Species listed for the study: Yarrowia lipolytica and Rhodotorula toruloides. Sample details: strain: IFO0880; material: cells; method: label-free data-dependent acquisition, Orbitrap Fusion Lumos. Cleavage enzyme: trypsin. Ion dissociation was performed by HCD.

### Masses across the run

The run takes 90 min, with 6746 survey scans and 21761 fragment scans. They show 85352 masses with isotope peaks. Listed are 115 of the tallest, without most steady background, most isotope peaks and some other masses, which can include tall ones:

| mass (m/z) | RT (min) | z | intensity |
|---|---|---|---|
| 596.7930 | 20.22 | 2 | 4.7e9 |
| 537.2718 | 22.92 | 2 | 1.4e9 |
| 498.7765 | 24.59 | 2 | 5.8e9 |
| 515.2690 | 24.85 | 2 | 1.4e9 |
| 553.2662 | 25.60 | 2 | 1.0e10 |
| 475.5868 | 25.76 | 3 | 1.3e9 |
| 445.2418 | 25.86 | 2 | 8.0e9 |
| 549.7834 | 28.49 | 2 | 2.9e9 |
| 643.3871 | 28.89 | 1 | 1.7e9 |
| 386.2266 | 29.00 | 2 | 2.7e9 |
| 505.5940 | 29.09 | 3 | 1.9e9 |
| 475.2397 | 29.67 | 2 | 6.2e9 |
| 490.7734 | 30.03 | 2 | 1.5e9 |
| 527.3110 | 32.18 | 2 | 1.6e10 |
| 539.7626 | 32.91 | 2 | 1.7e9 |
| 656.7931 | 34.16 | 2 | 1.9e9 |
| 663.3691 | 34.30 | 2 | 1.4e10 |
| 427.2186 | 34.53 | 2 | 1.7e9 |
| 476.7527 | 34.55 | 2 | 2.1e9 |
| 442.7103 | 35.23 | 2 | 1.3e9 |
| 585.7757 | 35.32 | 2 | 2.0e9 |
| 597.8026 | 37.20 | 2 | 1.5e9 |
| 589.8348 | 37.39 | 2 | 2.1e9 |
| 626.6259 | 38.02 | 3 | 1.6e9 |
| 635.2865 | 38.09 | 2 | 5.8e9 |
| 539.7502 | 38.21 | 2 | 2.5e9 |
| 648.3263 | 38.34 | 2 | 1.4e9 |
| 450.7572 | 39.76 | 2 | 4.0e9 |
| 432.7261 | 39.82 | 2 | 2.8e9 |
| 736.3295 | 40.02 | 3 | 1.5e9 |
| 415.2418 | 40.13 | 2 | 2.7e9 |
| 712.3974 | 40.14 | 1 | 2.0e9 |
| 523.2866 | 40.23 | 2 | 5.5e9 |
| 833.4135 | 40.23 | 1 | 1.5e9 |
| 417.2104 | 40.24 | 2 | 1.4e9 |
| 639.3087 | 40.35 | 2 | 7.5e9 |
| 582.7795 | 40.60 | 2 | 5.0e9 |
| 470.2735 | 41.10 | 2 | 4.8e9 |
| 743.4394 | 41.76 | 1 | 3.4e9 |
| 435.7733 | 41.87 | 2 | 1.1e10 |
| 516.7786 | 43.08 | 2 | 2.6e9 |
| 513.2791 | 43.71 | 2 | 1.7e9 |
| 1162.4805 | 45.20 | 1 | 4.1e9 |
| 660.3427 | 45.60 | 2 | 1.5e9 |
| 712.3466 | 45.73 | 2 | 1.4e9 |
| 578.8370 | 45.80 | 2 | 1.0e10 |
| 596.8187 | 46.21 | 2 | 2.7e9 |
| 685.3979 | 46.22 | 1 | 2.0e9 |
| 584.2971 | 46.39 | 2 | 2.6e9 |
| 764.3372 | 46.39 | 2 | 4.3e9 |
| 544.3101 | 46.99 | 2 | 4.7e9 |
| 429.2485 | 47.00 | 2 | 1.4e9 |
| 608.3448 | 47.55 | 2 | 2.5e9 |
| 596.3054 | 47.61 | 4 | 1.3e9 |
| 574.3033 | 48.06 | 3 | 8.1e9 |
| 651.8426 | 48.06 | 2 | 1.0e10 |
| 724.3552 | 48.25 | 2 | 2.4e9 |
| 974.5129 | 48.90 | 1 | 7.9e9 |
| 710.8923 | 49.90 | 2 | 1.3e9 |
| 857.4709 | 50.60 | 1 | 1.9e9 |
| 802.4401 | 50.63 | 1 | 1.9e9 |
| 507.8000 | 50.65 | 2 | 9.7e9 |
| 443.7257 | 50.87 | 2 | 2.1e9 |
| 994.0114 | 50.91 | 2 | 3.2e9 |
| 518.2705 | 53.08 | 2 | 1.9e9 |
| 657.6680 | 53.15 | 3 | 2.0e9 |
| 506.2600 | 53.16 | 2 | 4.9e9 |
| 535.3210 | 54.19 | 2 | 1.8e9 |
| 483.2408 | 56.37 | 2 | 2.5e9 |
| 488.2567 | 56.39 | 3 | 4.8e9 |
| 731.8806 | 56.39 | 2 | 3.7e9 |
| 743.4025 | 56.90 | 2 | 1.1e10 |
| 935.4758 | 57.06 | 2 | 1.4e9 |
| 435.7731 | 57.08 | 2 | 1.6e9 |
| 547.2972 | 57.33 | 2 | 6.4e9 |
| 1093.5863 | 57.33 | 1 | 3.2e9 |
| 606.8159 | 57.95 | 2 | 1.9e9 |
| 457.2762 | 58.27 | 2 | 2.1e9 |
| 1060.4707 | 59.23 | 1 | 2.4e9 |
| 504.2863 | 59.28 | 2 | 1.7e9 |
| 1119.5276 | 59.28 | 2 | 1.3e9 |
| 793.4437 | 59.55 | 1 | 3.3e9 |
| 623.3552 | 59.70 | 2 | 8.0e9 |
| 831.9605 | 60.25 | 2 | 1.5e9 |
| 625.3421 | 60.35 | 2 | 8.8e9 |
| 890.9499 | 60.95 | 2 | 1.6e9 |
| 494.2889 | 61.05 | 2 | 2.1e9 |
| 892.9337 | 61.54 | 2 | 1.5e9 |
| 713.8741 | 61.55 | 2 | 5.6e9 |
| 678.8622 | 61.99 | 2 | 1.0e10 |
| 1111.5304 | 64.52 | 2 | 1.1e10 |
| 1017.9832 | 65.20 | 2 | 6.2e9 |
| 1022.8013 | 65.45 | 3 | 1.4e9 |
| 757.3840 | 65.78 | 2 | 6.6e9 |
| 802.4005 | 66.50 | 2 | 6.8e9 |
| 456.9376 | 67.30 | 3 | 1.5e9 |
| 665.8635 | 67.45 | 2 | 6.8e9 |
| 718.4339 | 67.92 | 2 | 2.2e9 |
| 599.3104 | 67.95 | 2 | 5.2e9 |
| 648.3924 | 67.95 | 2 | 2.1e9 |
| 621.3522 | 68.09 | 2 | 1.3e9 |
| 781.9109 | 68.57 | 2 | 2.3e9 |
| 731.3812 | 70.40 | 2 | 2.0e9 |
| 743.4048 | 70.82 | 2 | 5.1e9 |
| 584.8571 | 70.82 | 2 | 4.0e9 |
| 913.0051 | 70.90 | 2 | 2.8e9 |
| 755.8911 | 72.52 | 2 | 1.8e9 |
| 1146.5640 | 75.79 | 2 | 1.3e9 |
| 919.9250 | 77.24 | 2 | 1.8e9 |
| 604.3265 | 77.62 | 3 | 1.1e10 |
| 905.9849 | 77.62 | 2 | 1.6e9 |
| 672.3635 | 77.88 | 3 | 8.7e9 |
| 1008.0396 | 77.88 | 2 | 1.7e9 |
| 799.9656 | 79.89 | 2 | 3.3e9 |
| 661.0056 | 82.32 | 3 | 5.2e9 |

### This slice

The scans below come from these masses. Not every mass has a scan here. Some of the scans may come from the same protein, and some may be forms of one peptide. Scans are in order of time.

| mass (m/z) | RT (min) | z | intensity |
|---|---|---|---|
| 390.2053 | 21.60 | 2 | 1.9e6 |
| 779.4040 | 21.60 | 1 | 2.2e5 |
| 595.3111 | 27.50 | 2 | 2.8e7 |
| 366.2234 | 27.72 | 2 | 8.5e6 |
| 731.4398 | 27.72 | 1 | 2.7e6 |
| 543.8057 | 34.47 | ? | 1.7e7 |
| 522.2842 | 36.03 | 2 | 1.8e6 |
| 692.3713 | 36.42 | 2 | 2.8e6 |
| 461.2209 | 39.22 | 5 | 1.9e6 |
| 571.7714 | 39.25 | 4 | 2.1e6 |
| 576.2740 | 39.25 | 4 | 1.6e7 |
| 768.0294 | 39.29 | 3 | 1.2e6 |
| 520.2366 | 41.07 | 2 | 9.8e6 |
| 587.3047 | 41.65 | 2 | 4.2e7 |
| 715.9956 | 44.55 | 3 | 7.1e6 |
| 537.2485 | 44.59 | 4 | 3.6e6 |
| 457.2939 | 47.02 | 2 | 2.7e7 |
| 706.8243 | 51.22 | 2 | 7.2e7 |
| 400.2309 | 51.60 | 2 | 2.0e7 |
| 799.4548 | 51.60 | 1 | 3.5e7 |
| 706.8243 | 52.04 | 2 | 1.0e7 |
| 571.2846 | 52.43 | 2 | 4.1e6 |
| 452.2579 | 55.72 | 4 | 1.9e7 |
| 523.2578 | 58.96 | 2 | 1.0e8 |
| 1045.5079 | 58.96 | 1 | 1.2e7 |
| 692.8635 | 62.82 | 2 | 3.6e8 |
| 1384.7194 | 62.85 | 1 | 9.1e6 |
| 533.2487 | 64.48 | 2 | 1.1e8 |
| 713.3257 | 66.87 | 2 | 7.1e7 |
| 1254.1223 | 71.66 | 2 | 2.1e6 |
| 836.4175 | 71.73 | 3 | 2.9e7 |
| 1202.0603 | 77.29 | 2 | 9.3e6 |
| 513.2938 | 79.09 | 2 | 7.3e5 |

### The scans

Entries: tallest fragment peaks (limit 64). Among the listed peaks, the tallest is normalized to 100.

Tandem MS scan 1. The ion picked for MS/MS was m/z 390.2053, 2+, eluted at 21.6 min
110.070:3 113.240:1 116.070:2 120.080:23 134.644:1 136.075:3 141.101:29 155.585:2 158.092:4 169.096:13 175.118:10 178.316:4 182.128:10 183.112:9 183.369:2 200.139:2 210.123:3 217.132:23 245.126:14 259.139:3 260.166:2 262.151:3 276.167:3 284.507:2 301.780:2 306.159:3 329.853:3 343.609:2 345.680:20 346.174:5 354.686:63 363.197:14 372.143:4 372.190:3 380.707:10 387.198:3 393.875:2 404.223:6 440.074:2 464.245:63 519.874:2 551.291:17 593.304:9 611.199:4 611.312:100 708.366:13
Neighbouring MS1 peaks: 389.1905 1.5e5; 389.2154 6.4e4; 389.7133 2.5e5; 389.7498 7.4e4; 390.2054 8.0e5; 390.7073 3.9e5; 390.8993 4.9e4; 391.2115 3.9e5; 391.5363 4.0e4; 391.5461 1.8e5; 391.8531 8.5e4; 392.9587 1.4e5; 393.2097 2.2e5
Annotated peaks: 120.08 Imm-F, 141.10 a(2), 158.09 y(1)-NH3, 169.10 b(2), 175.12 y(1), 245.13 y(2)-NH3, 262.15 y(2), 306.16 y(5)++, 345.68 y(6)-H2O++, 346.17 y(3)-NH3, 354.69 y(6)++, 363.20 y(3), 464.25 y(4), 593.30 y(5)-H2O, 611.31 y(5), 708.37 y(6)
Interpretation: APFTTSR (99%)

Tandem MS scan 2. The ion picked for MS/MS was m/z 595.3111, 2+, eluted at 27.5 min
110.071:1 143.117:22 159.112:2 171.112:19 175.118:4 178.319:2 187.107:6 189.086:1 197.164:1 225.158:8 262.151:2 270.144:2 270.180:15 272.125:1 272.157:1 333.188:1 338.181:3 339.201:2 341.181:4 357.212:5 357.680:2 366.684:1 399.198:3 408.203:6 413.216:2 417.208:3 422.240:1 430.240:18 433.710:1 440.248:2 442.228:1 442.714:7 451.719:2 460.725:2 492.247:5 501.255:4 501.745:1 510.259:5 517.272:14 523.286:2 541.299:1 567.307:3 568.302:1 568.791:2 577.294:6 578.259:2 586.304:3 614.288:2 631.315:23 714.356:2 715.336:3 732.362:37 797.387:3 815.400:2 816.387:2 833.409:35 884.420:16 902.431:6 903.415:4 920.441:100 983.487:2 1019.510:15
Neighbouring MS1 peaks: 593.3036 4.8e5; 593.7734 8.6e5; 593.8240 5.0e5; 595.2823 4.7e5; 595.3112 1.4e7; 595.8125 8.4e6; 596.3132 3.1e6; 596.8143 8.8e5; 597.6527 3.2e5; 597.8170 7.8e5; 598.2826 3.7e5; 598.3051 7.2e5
Annotated peaks: 143.12 a(2), 159.11 internal VS-CO, 171.11 b(2), 175.12 y(1), 187.11 internal VS, 189.09 internal ST, 262.15 y(2), 270.18 b(3), 333.19 y(3), 339.20 b(4)-H2O, 357.21 b(4), 357.68 y(7)-H2O++, 366.68 y(7)++, 408.20 y(8)-H2O++, 413.22 y(4)-NH3, 417.21 y(8)++, 430.24 y(4), 440.25 b(5)-H2O, 451.72 y(9)-H2O++, 460.73 y(9)++, 501.26 y(10)-H2O++, 501.75 y(10)-NH3++, 510.26 y(10)++, 517.27 y(5), 541.30 b(6)-H2O, 586.30 p-H2O++, 614.29 y(6)-NH3, 631.32 y(6), 714.36 y(7)-H2O, 715.34 y(7)-NH3, 732.36 y(7), 815.40 y(8)-H2O, 816.39 y(8)-NH3, 833.41 y(8), 902.43 y(9)-H2O, 903.42 y(9)-NH3, 920.44 y(9), 1019.51 y(10)
Interpretation: GLVSTTNSPASR (99%)

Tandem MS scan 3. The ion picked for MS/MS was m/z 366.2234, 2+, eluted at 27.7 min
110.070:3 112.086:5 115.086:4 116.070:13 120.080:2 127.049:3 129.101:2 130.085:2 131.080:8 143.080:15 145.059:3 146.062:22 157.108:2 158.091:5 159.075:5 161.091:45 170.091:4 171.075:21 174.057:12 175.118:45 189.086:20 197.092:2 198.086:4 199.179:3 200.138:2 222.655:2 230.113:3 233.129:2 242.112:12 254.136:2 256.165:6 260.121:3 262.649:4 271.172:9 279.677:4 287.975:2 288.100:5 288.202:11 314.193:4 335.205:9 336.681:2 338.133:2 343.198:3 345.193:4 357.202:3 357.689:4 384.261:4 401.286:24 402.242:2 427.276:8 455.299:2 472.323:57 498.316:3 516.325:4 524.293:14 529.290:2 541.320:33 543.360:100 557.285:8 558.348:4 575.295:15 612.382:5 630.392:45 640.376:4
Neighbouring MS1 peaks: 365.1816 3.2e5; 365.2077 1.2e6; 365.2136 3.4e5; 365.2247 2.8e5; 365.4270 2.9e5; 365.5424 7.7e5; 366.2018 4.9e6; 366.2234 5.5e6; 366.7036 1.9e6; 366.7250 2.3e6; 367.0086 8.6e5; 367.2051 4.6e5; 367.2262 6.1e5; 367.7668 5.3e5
Annotated peaks: 112.09 Imm-R-NH3, 115.09 internal AA-CO, 131.08 internal SA-CO, 143.08 internal AA, 157.11 y(1)-H2O, 158.09 y(1)-NH3, 159.08 internal SA, 161.09 a(2), 171.08 b(2)-H2O, 175.12 y(1), 189.09 b(2), 230.11 internal SAA, 242.11 b(3)-H2O, 256.17 internal AAL, 260.12 b(3), 271.17 y(2)-NH3, 288.20 y(2), 343.20 internal SAAL, 384.26 y(3)-NH3, 401.29 y(3), 455.30 y(4)-NH3, 472.32 y(4), 543.36 y(5), 612.38 y(6)-H2O, 630.39 y(6)
Interpretation: TSAALIR (99%)

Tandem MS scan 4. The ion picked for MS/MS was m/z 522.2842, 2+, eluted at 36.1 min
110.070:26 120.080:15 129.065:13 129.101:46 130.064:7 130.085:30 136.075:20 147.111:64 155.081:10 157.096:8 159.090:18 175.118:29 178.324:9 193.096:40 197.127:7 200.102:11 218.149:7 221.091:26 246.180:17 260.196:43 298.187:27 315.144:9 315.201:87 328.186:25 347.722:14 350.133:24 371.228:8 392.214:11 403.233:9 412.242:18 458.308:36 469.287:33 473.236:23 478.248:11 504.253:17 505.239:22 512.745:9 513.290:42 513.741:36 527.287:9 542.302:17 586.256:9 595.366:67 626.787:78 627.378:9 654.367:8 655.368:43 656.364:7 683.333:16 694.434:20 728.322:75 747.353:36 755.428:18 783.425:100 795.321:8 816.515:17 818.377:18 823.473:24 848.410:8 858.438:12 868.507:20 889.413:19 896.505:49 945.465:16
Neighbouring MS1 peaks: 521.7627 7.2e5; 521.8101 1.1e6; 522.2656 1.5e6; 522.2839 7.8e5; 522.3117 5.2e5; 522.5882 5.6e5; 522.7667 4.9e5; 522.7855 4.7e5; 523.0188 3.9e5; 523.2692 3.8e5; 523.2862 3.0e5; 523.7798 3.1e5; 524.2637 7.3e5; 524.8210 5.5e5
Annotated peaks: 110.07 Imm-H, 136.08 Imm-Y, 175.12 y(1), 193.10 a(2), 221.09 b(2), 298.19 y(5)++, 347.72 y(6)++, 350.13 b(3), 403.23 y(7)-H2O++, 412.24 y(7)++, 458.31 y(4), 586.26 b(5), 595.37 y(5), 694.43 y(6), 823.47 y(7)
Interpretation: GYEVHGIIR (99%)
Another precursor seems to contribute: RVAAAWQLK, 2+, precursor 521.81. Ions: 147.11 y(1), 260.20 y(2), 469.29 b(5), 655.37 b(6), 783.43 b(7), 896.51 b(8)

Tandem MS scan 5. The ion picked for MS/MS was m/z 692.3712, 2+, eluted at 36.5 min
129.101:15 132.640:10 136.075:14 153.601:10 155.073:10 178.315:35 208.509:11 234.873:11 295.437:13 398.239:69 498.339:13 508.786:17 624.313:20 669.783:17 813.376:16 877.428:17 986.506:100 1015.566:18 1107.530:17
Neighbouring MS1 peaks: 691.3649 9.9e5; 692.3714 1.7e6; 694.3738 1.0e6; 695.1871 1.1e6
Annotated peaks: 129.10 y(1)-H2O, 398.24 y(4), 624.31 b(5), 986.51 b(9)
Interpretation: [Gln->pyro-Glu]-QQDIRPPPAPPGK (60%); or something unlisted (40%)

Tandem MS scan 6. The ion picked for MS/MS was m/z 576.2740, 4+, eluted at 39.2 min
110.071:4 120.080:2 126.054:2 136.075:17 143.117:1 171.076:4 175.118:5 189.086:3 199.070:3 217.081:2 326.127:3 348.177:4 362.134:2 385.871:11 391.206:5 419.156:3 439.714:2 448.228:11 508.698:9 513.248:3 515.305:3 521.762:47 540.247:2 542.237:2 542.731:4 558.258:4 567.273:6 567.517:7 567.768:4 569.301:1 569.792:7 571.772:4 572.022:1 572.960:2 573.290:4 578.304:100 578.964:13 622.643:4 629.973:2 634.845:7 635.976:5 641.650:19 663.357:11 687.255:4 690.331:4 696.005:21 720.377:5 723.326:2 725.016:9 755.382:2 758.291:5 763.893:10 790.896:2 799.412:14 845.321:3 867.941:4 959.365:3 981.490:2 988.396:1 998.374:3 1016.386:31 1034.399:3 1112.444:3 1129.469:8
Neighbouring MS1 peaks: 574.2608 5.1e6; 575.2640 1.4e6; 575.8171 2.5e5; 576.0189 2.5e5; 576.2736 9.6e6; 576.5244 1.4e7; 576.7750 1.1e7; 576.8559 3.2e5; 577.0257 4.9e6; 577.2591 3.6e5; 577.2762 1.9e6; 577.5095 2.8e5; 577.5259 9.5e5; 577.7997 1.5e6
Annotated peaks: 110.07 Imm-H, 120.08 Imm-F, 136.08 Imm-Y, 175.12 y(1), 189.09 a(2), 199.07 b(2)-H2O, 217.08 b(2), 326.13 internal GMH, 348.18 y(8)+++, 362.13 b(3)-H2O, 385.87 y(9)+++, 391.21 y(6)++, 419.16 b(4)-H2O, 439.71 y(7)-NH3++, 448.23 y(7)++, 508.70 b(10)-H2O++, 513.25 y(8)-NH3++, 515.31 y(4), 521.76 y(8)++, 569.30 y(9)-H2O++, 569.79 y(9)-NH3++, 571.77 p-H2O++++, 572.02 p-NH3++++, 578.30 y(9)++, 578.96 y(15)+++, 622.64 y(16)+++, 634.85 y(10)++, 641.65 y(17)+++, 663.36 y(11)++, 687.26 b(6)-H2O, 696.01 y(18)+++, 720.38 y(12)++, 725.02 y(19)+++, 755.38 y(13)-NH3++, 758.29 b(7)-H2O, 763.89 y(13)++, 790.90 y(14)-NH3++, 799.41 y(14)++, 845.32 b(8)-H2O, 867.94 y(15)++, 959.37 b(9)-H2O, 1016.39 b(10)-H2O, 1034.40 b(10), 1129.47 b(11)-H2O
Interpretation: ESYGMHASNGILFNHESPRR (99%)

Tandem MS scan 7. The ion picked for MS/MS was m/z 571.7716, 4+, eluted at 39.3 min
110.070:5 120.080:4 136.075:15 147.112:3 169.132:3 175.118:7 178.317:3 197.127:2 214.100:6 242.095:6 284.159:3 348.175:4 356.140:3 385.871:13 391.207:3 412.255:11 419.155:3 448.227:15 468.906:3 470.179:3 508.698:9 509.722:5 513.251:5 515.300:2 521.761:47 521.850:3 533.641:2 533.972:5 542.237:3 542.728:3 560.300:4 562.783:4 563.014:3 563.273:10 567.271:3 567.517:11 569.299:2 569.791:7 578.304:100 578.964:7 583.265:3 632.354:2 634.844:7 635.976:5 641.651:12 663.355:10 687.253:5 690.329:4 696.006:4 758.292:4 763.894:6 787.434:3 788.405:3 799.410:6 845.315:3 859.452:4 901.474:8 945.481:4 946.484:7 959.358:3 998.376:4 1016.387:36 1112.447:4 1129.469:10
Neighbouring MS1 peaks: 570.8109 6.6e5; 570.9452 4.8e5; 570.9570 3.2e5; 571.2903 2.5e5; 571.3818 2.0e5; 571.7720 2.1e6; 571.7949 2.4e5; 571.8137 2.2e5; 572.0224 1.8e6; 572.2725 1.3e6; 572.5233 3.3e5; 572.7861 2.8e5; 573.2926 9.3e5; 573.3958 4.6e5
Relative to scan 6, this peptide measures about 18.01 Da lighter. Recurring here: scan 6's y(9)+++, y(10)++, y(11)++, y(13)++, y(14)++, y(15)+++, y(17)+++ and y(18)+++. Shifted by that mass: scan 6's b(10) to 1016.39.
Annotated peaks: 110.07 Imm-H, 120.08 Imm-F, 136.08 Imm-Y, 175.12 y(1), 348.18 y(8)+++, 385.87 y(9)+++, 391.21 y(6)++, 419.16 b(4), 448.23 y(7)++, 508.70 b(10)++, 513.25 y(8)-NH3++, 515.30 y(4), 521.76 y(8)++, 567.27 p-H2O++++, 567.52 p-NH3++++, 569.30 y(9)-H2O++, 569.79 y(9)-NH3++, 578.30 y(9)++, 578.96 y(15)+++, 634.84 y(10)++, 641.65 y(17)+++, 663.36 y(11)++, 687.25 b(6), 696.01 y(18)+++, 758.29 b(7), 763.89 y(13)++, 799.41 y(14)++, 845.32 b(8), 959.36 b(9), 998.38 b(10)-H2O, 1016.39 b(10), 1112.45 b(11)-NH3, 1129.47 b(11)
Interpretation: [Glu->pyro-Glu]-ESYGMHASNGILFNHESPRR (65%); or something unlisted (35%)

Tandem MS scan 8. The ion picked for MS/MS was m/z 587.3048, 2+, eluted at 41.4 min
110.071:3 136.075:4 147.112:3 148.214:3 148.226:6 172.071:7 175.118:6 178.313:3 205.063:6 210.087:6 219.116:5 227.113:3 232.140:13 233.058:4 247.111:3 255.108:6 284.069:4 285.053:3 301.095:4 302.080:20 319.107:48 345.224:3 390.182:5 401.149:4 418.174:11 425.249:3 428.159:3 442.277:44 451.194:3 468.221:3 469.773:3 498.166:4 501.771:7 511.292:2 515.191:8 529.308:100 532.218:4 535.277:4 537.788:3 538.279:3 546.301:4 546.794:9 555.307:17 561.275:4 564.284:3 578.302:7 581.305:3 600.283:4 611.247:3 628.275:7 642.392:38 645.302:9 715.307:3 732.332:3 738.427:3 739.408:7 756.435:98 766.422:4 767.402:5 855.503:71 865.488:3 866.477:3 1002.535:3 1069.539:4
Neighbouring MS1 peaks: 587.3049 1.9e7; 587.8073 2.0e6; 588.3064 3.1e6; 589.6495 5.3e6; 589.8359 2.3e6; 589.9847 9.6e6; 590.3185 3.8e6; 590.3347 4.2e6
Annotated peaks: 172.07 b(2), 175.12 y(1), 205.06 internal GM[Oxidation], 219.12 internal M[Oxidation]V-CO, 232.14 y(2), 247.11 internal M[Oxidation]V, 255.11 b(3)-CH4SO, 301.10 b(3)-H2O, 302.08 b(3)-NH3, 319.11 b(3), 345.22 y(3), 390.18 a(4), 401.15 b(4)-NH3, 418.17 b(4), 425.25 y(4)-NH3, 442.28 y(4), 468.22 b(5)-CH4SO, 469.77 y(9)-CH4SO++, 501.77 y(9)++, 515.19 b(5)-NH3, 529.31 y(5), 532.22 b(5), 555.31 p-CH4SO++, 578.30 p-H2O++, 581.31 b(6)-CH4SO, 628.28 b(6)-NH3, 642.39 y(6), 645.30 b(6), 715.31 b(7)-NH3, 732.33 b(7), 738.43 y(7)-H2O, 739.41 y(7)-NH3, 756.44 y(7), 855.50 y(8), 1002.54 y(9)
Interpretation: NGM[Oxidation]VNISPIGR (99%)

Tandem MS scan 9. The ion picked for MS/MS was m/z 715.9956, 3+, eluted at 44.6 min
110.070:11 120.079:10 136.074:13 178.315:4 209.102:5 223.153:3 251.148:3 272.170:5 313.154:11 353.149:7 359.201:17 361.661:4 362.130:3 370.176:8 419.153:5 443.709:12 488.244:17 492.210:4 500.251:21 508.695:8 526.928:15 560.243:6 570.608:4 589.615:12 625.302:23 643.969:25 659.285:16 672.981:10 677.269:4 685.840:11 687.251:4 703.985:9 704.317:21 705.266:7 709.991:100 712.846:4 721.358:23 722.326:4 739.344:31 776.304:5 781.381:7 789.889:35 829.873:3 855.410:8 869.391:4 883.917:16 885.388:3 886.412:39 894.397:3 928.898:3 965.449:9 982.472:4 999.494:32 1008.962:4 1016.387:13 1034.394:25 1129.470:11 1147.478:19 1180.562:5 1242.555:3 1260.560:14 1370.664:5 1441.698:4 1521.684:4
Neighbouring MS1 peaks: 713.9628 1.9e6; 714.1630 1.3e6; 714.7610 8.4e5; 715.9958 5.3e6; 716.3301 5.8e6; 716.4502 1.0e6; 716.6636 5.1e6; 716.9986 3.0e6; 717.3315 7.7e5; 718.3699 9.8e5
Relative to scan 6, this peptide measures about 156.10 Da lighter. Shared peaks include scan 6's b(10). Moved by the same mass, divided by the ion's charge: scan 6's y(4) to 359.20 (y(3) here), y(6)++ to 313.15 (y(5)++ here), y(7)++ to 370.18 (y(6)++ here), y(8)++ to 443.71 (y(7)++ here), y(9)++ to 500.25 (y(8)++ here).
Annotated peaks: 110.07 Imm-H, 120.08 Imm-F, 136.07 Imm-Y, 209.10 internal HA, 272.17 y(2), 313.15 y(5)++, 359.20 y(3), 361.66 y(6)-NH3++, 362.13 b(3)-H2O, 370.18 y(6)++, 419.15 b(4)-H2O, 443.71 y(7)++, 488.24 y(4), 500.25 y(8)++, 508.70 b(10)-H2O++, 589.62 y(16)+++, 625.30 y(5), 643.97 y(17)+++, 672.98 y(18)+++, 677.27 a(6), 685.84 y(12)++, 687.25 b(6)-H2O, 704.32 b(13)++, 705.27 b(6), 709.99 p-H2O+++, 712.85 y(13)-NH3++, 721.36 y(13)++, 739.34 y(6), 776.30 b(7), 781.38 y(14)-NH3++, 789.89 y(14)++, 829.87 b(15)++, 855.41 y(15)++, 869.39 y(7)-NH3, 883.92 y(16)++, 885.39 b(16)-H2O++, 886.41 y(7), 894.40 b(16)++, 928.90 b(17)-H2O++, 965.45 y(17)++, 982.47 y(8)-NH3, 999.49 y(8), 1008.96 y(18)++, 1016.39 b(10)-H2O, 1034.39 b(10), 1129.47 b(11)-H2O, 1147.48 b(11), 1242.56 b(12)-H2O, 1260.56 b(12), 1370.66 y(12), 1441.70 y(13), 1521.68 b(14)
Interpretation: ESYGMHASNGILFNHESPR (99%)

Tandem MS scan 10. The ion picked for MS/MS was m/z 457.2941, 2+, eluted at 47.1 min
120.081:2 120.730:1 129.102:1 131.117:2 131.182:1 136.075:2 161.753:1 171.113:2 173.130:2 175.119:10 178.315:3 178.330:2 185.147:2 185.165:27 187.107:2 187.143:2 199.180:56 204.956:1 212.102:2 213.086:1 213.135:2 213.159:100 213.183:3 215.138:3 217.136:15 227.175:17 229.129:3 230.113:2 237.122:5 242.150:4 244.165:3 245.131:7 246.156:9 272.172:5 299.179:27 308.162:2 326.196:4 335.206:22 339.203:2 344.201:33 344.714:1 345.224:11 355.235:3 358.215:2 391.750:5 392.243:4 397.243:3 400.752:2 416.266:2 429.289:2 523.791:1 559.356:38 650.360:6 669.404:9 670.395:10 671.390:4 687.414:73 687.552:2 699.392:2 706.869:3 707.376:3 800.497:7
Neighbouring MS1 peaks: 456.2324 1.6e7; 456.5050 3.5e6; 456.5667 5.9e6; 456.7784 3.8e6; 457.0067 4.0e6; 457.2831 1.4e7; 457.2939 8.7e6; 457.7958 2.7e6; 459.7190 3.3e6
Annotated peaks: 171.11 internal VA, 175.12 y(1), 185.17 internal LV-CO, 187.14 internal TL-CO, 199.18 a(2), 212.10 internal QT-H2O, 213.16 internal LV, 215.14 internal TL, 227.18 b(2), 229.13 y(2)-NH3, 230.11 internal QT, 242.15 internal LQ, 246.16 y(2), 335.21 y(6)-H2O++, 345.22 y(3), 355.24 b(3), 391.75 y(7)-H2O++, 392.24 y(7)-NH3++, 400.75 y(7)++, 559.36 y(5), 669.40 y(6)-H2O, 687.41 y(6), 800.50 y(7)
Interpretation: LLQTLVAR (90%)

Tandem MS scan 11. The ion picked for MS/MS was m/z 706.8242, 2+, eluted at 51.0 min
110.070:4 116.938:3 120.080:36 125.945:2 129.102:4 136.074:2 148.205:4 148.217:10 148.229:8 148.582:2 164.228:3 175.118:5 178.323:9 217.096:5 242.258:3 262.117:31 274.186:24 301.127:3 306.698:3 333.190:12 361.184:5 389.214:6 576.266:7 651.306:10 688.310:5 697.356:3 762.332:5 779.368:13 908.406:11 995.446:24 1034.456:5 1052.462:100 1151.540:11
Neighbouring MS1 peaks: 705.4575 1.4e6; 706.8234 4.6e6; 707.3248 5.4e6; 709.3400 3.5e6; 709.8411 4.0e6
Annotated peaks: 120.08 Imm-F, 175.12 y(1), 262.12 b(3), 274.19 y(2), 333.19 a(4), 361.18 b(4), 389.21 y(3), 576.27 y(10)++, 651.31 y(5), 762.33 b(8), 779.37 y(6), 908.41 y(7), 995.45 y(8), 1034.46 y(9)-H2O, 1052.46 y(9), 1151.54 y(10)
Interpretation: GGFVGSEQFDDVR (99%)

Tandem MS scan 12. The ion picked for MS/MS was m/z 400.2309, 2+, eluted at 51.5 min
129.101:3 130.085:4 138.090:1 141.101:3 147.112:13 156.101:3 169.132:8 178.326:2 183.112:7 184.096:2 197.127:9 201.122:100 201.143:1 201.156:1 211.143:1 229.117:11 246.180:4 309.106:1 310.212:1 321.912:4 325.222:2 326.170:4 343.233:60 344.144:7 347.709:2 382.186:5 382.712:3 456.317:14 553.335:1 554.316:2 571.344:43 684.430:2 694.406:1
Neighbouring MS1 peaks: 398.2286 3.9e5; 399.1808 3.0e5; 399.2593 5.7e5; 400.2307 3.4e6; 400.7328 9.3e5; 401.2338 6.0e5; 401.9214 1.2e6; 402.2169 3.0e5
Annotated peaks: 129.10 y(1)-H2O, 130.09 y(1)-NH3, 147.11 y(1), 169.13 internal PV-CO, 197.13 internal PV, 201.12 a(2), 211.14 internal IP, 229.12 b(2), 246.18 y(2), 310.21 internal IPV, 325.22 y(3)-H2O, 326.17 internal DIP, 343.23 y(3), 344.14 b(3), 456.32 y(4), 553.34 y(5)-H2O, 554.32 y(5)-NH3, 571.34 y(5), 684.43 y(6)
Interpretation: DLDIPVK (99%)

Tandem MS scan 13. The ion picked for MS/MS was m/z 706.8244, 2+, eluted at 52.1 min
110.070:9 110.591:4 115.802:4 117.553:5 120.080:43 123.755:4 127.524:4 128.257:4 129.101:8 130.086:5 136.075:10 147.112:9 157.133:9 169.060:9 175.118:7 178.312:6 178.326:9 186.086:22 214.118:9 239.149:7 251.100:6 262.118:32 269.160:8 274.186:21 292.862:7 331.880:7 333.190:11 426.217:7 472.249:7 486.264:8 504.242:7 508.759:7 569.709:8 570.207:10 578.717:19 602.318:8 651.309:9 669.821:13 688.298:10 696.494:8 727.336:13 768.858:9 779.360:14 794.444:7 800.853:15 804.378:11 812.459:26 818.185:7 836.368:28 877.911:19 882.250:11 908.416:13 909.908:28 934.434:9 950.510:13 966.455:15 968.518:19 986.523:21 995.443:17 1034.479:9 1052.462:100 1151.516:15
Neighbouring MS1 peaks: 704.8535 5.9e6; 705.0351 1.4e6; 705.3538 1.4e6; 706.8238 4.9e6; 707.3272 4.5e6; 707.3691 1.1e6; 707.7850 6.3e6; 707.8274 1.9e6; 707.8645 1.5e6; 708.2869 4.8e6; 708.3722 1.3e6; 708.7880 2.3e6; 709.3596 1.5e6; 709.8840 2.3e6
The same precursor as scan 11. Shared peaks include scan 11's y(1), y(2), y(5), y(6), y(7), y(8), y(9) and y(10).
Annotated peaks: 120.08 Imm-F, 175.12 y(1), 262.12 b(3), 274.19 y(2), 504.24 y(4), 651.31 y(5), 779.36 y(6), 908.42 y(7), 995.44 y(8), 1052.46 y(9), 1151.52 y(10)
Interpretation: GGFVGSEQFDDVR (99%)

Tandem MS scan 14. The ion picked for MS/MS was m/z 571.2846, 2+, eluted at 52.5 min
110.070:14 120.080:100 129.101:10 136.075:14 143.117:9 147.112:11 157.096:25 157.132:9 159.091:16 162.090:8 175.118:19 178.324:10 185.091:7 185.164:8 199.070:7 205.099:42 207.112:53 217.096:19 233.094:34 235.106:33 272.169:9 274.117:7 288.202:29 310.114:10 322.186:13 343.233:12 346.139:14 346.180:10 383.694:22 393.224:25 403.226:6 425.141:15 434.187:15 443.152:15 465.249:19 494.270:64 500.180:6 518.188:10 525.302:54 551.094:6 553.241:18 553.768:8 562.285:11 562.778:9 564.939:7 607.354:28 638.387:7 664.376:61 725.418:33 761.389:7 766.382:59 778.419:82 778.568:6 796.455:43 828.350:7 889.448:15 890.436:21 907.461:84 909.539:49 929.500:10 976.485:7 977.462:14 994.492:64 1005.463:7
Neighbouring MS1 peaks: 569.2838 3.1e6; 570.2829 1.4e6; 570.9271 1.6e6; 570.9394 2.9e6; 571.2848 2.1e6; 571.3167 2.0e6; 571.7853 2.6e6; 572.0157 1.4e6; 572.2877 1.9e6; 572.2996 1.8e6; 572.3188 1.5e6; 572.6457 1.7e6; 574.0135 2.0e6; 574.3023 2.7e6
Annotated peaks: 120.08 Imm-F, 175.12 y(1), 207.11 a(2), 217.10 b(2)-H2O, 235.11 b(2), 322.19 y(2), 346.14 b(3)-H2O, 393.22 y(3), 494.27 y(4), 518.19 b(5)-NH3, 607.35 y(5), 664.38 y(6), 761.39 y(7)-NH3, 778.42 y(7), 889.45 y(8)-H2O, 890.44 y(8)-NH3, 907.46 y(8), 976.49 y(9)-H2O, 977.46 y(9)-NH3, 994.49 y(9)
Interpretation: FSENGLTAFR (99%)

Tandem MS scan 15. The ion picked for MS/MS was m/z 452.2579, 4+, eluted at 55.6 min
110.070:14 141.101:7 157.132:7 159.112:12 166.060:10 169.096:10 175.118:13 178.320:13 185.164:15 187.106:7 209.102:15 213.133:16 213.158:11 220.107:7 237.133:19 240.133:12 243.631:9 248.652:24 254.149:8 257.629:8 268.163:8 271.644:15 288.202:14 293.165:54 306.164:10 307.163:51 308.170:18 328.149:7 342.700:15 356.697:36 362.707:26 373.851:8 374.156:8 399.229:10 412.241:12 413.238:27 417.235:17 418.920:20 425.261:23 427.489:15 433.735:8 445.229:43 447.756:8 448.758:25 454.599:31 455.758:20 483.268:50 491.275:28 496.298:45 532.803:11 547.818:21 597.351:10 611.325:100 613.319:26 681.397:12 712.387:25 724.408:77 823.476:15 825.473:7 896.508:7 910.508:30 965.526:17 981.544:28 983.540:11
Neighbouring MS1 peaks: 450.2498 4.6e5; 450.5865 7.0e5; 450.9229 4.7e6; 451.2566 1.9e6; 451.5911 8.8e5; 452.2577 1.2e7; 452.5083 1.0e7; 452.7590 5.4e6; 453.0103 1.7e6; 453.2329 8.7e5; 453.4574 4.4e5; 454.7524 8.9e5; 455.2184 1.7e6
Annotated peaks: 110.07 Imm-H, 141.10 internal PA-CO, 159.11 internal SV-CO, 169.10 internal PA, 175.12 y(1), 185.16 internal VL-CO, 187.11 internal SV, 209.10 internal HA, 213.13 y(3)++, 213.16 internal VL, 237.13 b(2), 248.65 y(4)++, 268.16 internal PAV, 271.64 b(5)++, 288.20 y(2), 306.16 y(5)++, 307.16 b(6)++, 308.17 b(3), 356.70 b(7)++, 362.71 y(6)++, 412.24 y(7)++, 413.24 b(8)++, 417.24 a(4), 425.26 y(3), 427.49 y(16)++++, 445.23 b(4), 447.76 p-H2O++++, 448.76 b(9)++, 454.60 y(13)+++, 455.76 y(8)++, 483.27 b(10)-H2O++, 491.28 y(9)++, 496.30 y(4), 532.80 b(11)-H2O++, 547.82 y(10)++, 597.35 y(11)++, 611.33 y(5), 613.32 b(6), 681.40 y(13)++, 712.39 b(7), 724.41 y(6), 823.48 y(7), 825.47 b(8), 896.51 b(9), 910.51 y(8), 965.53 b(10)-H2O, 981.54 y(9), 983.54 b(10)
Interpretation: VHAHPAVLASVLDAHLR (99%)

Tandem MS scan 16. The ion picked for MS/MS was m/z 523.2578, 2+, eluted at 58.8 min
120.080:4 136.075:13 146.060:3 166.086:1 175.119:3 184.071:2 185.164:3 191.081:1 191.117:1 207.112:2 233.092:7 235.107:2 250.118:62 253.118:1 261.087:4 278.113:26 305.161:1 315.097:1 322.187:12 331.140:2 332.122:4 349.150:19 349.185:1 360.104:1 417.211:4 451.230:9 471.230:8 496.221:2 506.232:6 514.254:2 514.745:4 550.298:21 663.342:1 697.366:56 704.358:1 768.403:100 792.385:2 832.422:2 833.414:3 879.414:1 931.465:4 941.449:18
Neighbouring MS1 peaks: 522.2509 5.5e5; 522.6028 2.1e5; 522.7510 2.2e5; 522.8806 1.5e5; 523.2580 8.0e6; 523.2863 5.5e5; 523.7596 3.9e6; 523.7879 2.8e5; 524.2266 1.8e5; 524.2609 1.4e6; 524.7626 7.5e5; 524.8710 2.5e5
Annotated peaks: 120.08 Imm-F, 136.08 Imm-Y, 175.12 y(1), 207.11 internal YA-CO, 235.11 internal YA, 250.12 a(2), 261.09 b(2)-NH3, 278.11 b(2), 305.16 y(2)-NH3, 322.19 y(2), 331.14 b(3)-H2O, 332.12 b(3)-NH3, 349.15 b(3), 349.19 y(5)++, 451.23 y(3), 496.22 b(4), 514.25 p-H2O++, 514.75 p-NH3++, 550.30 y(4), 697.37 y(5), 768.40 y(6), 931.47 y(7)
Interpretation: NYAFVEFR (99%)

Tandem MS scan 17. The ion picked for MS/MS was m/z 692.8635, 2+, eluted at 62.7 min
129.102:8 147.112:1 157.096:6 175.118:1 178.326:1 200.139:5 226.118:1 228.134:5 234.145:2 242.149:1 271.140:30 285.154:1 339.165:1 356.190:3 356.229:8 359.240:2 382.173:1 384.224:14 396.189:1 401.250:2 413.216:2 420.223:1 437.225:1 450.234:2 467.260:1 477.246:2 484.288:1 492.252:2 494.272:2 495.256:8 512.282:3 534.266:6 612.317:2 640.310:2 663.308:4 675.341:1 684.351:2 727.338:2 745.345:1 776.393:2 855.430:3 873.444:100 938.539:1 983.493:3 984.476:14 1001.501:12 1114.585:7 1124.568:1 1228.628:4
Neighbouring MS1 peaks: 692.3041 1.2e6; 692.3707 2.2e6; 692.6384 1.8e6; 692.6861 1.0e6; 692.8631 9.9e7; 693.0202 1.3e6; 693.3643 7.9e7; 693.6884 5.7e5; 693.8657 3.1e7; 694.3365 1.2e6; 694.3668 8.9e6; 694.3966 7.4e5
Annotated peaks: 129.10 a(2), 147.11 y(1), 157.10 b(2), 200.14 internal NL-CO, 226.12 internal QP, 228.13 internal NL, 234.15 y(2), 242.15 internal LQ, 271.14 b(3), 356.19 internal NLQ, 356.23 a(4), 384.22 b(4), 420.22 y(3), 437.23 y(8)++, 477.25 y(4), 484.29 a(5), 492.25 y(9)-H2O++, 494.27 b(5)-H2O, 495.26 b(5)-NH3, 512.28 b(5), 534.27 y(5), 640.31 internal PLEGGW, 663.31 y(6), 684.35 p-NH3++, 776.39 y(7), 855.43 y(8)-H2O, 873.44 y(8), 983.49 y(9)-H2O, 984.48 y(9)-NH3, 1001.50 y(9), 1114.59 y(10), 1228.63 y(11)
Interpretation: GVNLQPLEGGWSK (99%)

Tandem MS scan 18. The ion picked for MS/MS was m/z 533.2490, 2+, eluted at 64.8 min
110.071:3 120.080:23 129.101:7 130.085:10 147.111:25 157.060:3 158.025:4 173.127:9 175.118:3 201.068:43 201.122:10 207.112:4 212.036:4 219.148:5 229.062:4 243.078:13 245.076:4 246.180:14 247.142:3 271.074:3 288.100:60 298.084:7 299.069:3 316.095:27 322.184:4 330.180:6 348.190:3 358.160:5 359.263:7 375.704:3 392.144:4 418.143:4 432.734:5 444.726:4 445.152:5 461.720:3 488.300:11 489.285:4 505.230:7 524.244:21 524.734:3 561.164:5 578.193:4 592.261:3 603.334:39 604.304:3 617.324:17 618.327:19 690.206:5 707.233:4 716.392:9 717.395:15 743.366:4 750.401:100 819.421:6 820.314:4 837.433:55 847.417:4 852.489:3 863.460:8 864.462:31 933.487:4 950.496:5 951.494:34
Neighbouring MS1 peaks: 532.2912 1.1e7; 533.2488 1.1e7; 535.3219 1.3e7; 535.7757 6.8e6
Annotated peaks: 120.08 Imm-F, 129.10 y(1)-H2O, 130.09 y(1)-NH3, 147.11 y(1), 201.07 a(1), 245.08 internal DE, 246.18 y(2), 288.10 a(2), 298.08 b(2)-H2O, 316.10 b(2), 358.16 internal DEL, 359.26 y(3), 375.70 y(6)++, 392.14 internal FDE, 445.15 b(3)-H2O, 488.30 y(4), 505.23 internal FDEL, 524.24 p-H2O++, 524.73 p-NH3++, 578.19 b(4), 603.33 y(5), 707.23 b(5), 750.40 y(6), 819.42 y(7)-H2O, 820.31 b(6), 837.43 y(7)
Interpretation: C[Nethylmaleimide]SFDELVK (99%)
Another precursor seems to contribute: ISFVEELAR, 2+, precursor 532.29. Ions: 175.12 y(1), 201.12 b(2), 348.19 b(3), 617.32 y(5), 716.39 y(6), 863.46 y(7), 950.50 y(8)

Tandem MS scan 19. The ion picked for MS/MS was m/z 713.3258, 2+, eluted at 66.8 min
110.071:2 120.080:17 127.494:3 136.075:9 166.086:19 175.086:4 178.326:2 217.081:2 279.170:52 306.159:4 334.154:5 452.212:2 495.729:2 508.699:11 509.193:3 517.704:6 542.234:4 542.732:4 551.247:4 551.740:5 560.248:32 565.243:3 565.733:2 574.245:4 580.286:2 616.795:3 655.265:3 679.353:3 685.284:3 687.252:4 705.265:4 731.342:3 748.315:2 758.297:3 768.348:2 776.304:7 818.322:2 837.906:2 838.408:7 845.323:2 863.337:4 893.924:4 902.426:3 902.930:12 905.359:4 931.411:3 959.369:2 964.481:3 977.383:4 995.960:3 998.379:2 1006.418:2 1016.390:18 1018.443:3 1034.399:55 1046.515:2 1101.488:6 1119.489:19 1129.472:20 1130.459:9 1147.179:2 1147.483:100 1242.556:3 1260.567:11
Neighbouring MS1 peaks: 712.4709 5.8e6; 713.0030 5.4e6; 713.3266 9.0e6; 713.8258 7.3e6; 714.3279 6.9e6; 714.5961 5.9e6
Compared with scan 9, the neutral mass is about 720.33 Da lighter. The peaks in common include that scan's b(6), b(7), b(10), b(11) and b(12). Shifted by that mass: scan 9's y(7) to 166.09 (y(1) here), y(8) to 279.17 (y(2) here).
Annotated peaks: 110.07 Imm-H, 120.08 Imm-F, 136.08 Imm-Y, 166.09 y(1), 217.08 b(2), 279.17 y(2), 508.70 b(10)-H2O++, 509.19 b(10)-NH3++, 517.70 b(10)++, 565.24 b(11)-H2O++, 565.73 b(11)-NH3++, 574.25 b(11)++, 687.25 b(6)-H2O, 705.27 b(6), 758.30 b(7)-H2O, 776.30 b(7), 845.32 b(8)-H2O, 863.34 b(8), 959.37 b(9)-H2O, 977.38 b(9), 1016.39 b(10)-H2O, 1034.40 b(10), 1046.52 y(10), 1119.49 a(11), 1129.47 b(11)-H2O, 1130.46 b(11)-NH3, 1147.48 b(11), 1242.56 b(12)-H2O, 1260.57 b(12)
Interpretation: ESYGMHASNGILF (99%)

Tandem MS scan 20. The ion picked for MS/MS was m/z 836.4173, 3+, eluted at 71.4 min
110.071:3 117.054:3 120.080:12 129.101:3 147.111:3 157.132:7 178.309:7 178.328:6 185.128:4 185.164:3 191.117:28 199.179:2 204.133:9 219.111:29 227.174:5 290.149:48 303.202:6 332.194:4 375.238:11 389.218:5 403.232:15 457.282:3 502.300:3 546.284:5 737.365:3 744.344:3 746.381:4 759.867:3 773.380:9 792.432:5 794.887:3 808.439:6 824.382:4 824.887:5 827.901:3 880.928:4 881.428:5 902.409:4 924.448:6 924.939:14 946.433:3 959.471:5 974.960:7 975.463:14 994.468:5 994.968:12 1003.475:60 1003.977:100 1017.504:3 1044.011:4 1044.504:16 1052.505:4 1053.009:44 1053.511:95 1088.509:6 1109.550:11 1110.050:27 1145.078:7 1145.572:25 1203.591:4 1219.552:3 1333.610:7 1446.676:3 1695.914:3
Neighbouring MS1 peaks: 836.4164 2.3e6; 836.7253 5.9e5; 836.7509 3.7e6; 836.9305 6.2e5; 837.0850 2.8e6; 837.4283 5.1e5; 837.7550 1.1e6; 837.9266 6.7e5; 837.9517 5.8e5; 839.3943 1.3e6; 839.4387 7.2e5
Annotated peaks: 120.08 Imm-F, 129.10 y(1)-H2O, 147.11 y(1), 157.13 internal AI-CO, 185.13 internal AI, 191.12 a(2), 204.13 y(2), 219.11 b(2), 290.15 b(3), 303.20 y(3), 332.19 internal FAI, 375.24 a(4), 403.23 b(4), 502.30 b(5), 546.28 y(5), 759.87 y(13)++, 824.38 y(14)++, 824.89 y(14)++ isotope, 880.93 y(15)++, 881.43 b(16)++, 924.45 y(16)++, 974.96 y(17)++, 975.46 y(17)++ isotope, 994.47 y(18)-H2O++, 994.97 y(18)-NH3++, 1003.48 y(18)++, 1003.98 y(18)++ isotope, 1044.01 y(19)-H2O++, 1044.50 y(19)-NH3++, 1053.01 y(19)++, 1053.51 y(19)++ isotope, 1109.55 y(20)++, 1110.05 y(20)++ isotope, 1145.08 y(21)++, 1203.59 y(11)
Interpretation: AFAIVGTSIEWEGERDTVNEVGK (99%)

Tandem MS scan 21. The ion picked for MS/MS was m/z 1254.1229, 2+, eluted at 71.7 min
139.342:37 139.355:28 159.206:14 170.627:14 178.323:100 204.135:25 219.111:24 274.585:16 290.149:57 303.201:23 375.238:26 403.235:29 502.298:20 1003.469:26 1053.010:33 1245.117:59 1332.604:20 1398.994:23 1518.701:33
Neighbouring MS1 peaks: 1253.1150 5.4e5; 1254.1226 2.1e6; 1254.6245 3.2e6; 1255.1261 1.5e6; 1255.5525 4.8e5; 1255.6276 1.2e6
The same neutral mass as scan 20, in a different charge state and at about the same time. The peaks in common include that scan's b(2), b(3), b(4), b(5), y(2), y(3), y(18)++ and y(19)++.
Annotated peaks: 204.14 y(2), 219.11 b(2), 290.15 b(3), 303.20 y(3), 375.24 a(4), 403.24 b(4), 502.30 b(5), 1003.47 y(18)++, 1053.01 y(19)++, 1245.12 p-H2O++, 1332.60 y(12), 1518.70 y(13)
Interpretation: AFAIVGTSIEWEGERDTVNEVGK (90%)

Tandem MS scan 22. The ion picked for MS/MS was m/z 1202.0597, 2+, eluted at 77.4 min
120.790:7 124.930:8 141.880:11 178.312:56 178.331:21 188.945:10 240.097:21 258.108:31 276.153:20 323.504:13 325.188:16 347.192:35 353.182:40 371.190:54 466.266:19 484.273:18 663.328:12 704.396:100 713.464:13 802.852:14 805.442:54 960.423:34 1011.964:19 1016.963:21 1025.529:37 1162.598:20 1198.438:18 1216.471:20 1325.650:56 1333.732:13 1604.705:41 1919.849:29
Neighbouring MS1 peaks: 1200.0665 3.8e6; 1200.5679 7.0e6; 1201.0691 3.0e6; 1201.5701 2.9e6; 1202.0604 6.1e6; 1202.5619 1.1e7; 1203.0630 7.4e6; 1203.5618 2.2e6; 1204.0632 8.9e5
Annotated peaks: 240.10 b(2)-H2O, 258.11 b(2), 276.15 y(2), 347.19 y(3), 353.18 b(3)-H2O, 371.19 b(3), 466.27 b(4)-H2O, 484.27 b(4), 663.33 y(11)++, 704.40 y(6), 802.85 y(13)++, 805.44 y(7), 960.42 y(16)++, 1016.96 y(17)++, 1025.53 y(9), 1162.60 y(10), 1325.65 y(11), 1604.71 y(13), 1919.85 y(16)
Interpretation: EQLISDIC[Trioxidation]QYHGYTPFLAEK (90%)

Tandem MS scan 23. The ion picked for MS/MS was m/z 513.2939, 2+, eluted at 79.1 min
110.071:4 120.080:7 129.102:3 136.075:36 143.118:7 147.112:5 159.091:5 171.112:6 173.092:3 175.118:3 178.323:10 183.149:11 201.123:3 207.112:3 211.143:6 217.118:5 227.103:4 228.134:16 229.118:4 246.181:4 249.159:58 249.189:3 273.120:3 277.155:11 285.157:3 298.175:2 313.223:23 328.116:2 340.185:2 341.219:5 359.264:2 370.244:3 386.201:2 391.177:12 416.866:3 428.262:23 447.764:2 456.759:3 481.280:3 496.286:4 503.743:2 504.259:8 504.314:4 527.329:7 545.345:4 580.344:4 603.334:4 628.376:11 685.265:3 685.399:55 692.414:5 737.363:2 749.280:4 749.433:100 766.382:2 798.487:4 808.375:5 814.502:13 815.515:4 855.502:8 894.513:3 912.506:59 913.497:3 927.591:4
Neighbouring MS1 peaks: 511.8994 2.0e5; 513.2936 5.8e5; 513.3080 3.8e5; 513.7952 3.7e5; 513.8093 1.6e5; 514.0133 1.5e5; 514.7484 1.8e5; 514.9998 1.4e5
Annotated peaks: 120.08 Imm-F, 129.10 y(1)-H2O, 136.08 Imm-Y, 147.11 y(1), 159.09 Imm-W, 246.18 y(2), 249.16 a(2), 277.16 b(2), 359.26 y(3), 391.18 internal GFW, 456.76 y(7)++, 504.26 internal GFWI, 545.35 y(4), 692.41 y(5), 749.43 y(6), 912.51 y(7)
Interpretation: LYGFWIVK (99%)

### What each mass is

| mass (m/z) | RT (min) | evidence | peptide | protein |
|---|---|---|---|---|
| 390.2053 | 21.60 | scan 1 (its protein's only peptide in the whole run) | APFTTSR | DNA-directed DNA polymerase (A0A061AEH1) (rests on one peptide) |
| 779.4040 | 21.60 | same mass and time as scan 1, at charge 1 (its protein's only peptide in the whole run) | APFTTSR | DNA-directed DNA polymerase (A0A061AEH1) (rests on one peptide) |
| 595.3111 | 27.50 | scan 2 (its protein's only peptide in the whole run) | GLVSTTNSPASR | Proteophosphoglycan ppg4 (A0A2T0ADI1) (rests on one peptide) |
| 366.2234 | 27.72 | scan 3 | TSAALIR | NEDD8-conjugating enzyme UBC12 (A0A0K3CHC2) |
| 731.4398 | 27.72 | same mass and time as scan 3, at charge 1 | TSAALIR | NEDD8-conjugating enzyme UBC12 (A0A0K3CHC2) |
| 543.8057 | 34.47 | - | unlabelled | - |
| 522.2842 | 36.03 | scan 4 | GYEVHGIIR | GDP-mannose 4,6 dehydratase (A0A2S9ZYL1) |
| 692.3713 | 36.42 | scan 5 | [Gln->pyro-Glu]-QQDIRPPPAPPGK (uncertain) | Putative microtubule-associated protein (A0A0K3CM56), if the peptide is right |
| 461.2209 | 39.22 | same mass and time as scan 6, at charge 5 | ESYGMHASNGILFNHESPRR | a variant or close relative of GDP-mannose 4,6 dehydratase (A0A2S9ZYL1) |
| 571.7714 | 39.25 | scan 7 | [Glu->pyro-Glu]-ESYGMHASNGILFNHESPRR (uncertain) | a variant or close relative of GDP-mannose 4,6 dehydratase (A0A2S9ZYL1), if the peptide is right |
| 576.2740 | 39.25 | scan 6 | ESYGMHASNGILFNHESPRR | a variant or close relative of GDP-mannose 4,6 dehydratase (A0A2S9ZYL1) |
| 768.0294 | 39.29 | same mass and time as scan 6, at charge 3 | ESYGMHASNGILFNHESPRR | a variant or close relative of GDP-mannose 4,6 dehydratase (A0A2S9ZYL1) |
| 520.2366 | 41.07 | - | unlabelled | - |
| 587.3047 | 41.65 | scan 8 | NGM[Oxidation]VNISPIGR | Phosphomannomutase (A0A0K3C8W8) |
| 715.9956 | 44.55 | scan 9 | ESYGMHASNGILFNHESPR | a variant or close relative of GDP-mannose 4,6 dehydratase (A0A2S9ZYL1) |
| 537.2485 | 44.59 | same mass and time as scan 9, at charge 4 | ESYGMHASNGILFNHESPR | a variant or close relative of GDP-mannose 4,6 dehydratase (A0A2S9ZYL1) |
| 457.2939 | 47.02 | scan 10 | LLQTLVAR | Putative microtubule-associated protein (A0A0K3CM56) |
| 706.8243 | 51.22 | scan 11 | GGFVGSEQFDDVR | NEDD8-conjugating enzyme UBC12 (A0A0K3CHC2) |
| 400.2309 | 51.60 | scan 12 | DLDIPVK | Phosphomannomutase (A0A0K3C8W8) |
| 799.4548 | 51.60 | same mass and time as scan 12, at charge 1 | DLDIPVK | Phosphomannomutase (A0A0K3C8W8) |
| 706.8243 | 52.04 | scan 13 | GGFVGSEQFDDVR | NEDD8-conjugating enzyme UBC12 (A0A0K3CHC2) |
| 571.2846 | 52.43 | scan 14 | FSENGLTAFR | Phosphomannomutase (A0A0K3C8W8) |
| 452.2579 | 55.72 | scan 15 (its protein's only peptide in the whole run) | VHAHPAVLASVLDAHLR | Eukaryotic translation initiation factor 3 subunit F (A0A061AGY6) (rests on one peptide) |
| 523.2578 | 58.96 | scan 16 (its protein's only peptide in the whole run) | NYAFVEFR | BY PROTMAP: gi|472585603|gb|EMS23154.1| splicing factor U2AF 65 kDa subunit [Rhodosporidium toruloides NP11] gi|647400712|emb|CDR46411.1| RHTO0S12e04170g1_1 [Rhodosporidium toruloides] (A0A0K3CPQ8) (rests on one peptide) |
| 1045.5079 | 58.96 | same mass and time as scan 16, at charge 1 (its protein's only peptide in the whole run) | NYAFVEFR | BY PROTMAP: gi|472585603|gb|EMS23154.1| splicing factor U2AF 65 kDa subunit [Rhodosporidium toruloides NP11] gi|647400712|emb|CDR46411.1| RHTO0S12e04170g1_1 [Rhodosporidium toruloides] (A0A0K3CPQ8) (rests on one peptide) |
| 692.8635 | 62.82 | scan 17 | GVNLQPLEGGWSK | Nucleolar protein 2 (A0A0K3CP38) |
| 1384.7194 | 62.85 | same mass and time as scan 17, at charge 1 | GVNLQPLEGGWSK | Nucleolar protein 2 (A0A0K3CP38) |
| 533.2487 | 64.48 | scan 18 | C[Nethylmaleimide]SFDELVK | a variant or close relative of GDP-mannose 4,6 dehydratase (A0A2S9ZYL1) |
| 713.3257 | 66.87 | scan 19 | ESYGMHASNGILF | a variant or close relative of GDP-mannose 4,6 dehydratase (A0A2S9ZYL1) |
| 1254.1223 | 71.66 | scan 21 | AFAIVGTSIEWEGERDTVNEVGK | a variant or close relative of GDP-mannose 4,6 dehydratase (A0A2S9ZYL1) |
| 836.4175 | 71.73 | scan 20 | AFAIVGTSIEWEGERDTVNEVGK | a variant or close relative of GDP-mannose 4,6 dehydratase (A0A2S9ZYL1) |
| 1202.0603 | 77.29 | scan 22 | EQLISDIC[Trioxidation]QYHGYTPFLAEK | Nucleolar protein 2 (A0A0K3CP38) |
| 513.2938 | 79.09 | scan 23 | LYGFWIVK | GDP-mannose 4,6 dehydratase (A0A2S9ZYL1) |

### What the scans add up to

- Scans 3, 11 and 13: 2 peptides of NEDD8-conjugating enzyme UBC12 (FGENESH: predicted gene_8.4, A0A0K3CHC2). These scans cover residues 21-27 and 164-176 of its 179 residues.
- Scans 4, 6, 9, 18, 19, 20, 21 and 23: 7 peptides of GDP-mannose 4,6 dehydratase (AAT19DRAFT_10989, A0A2S9ZYL1) or of its close relatives. Scan 7 may belong here too.
- Scans 8, 12 and 14: 3 peptides of Phosphomannomutase (FGENESH: predicted gene_1.781, A0A0K3C8W8). These scans cover residues 81-90, 122-128 and 137-147 of its 260 residues.
- Scans 17 and 22: 2 peptides of Nucleolar protein 2 (FGENESH: predicted gene_17.93, A0A0K3CP38). These scans cover residues 347-366 and 411-423 of its 749 residues.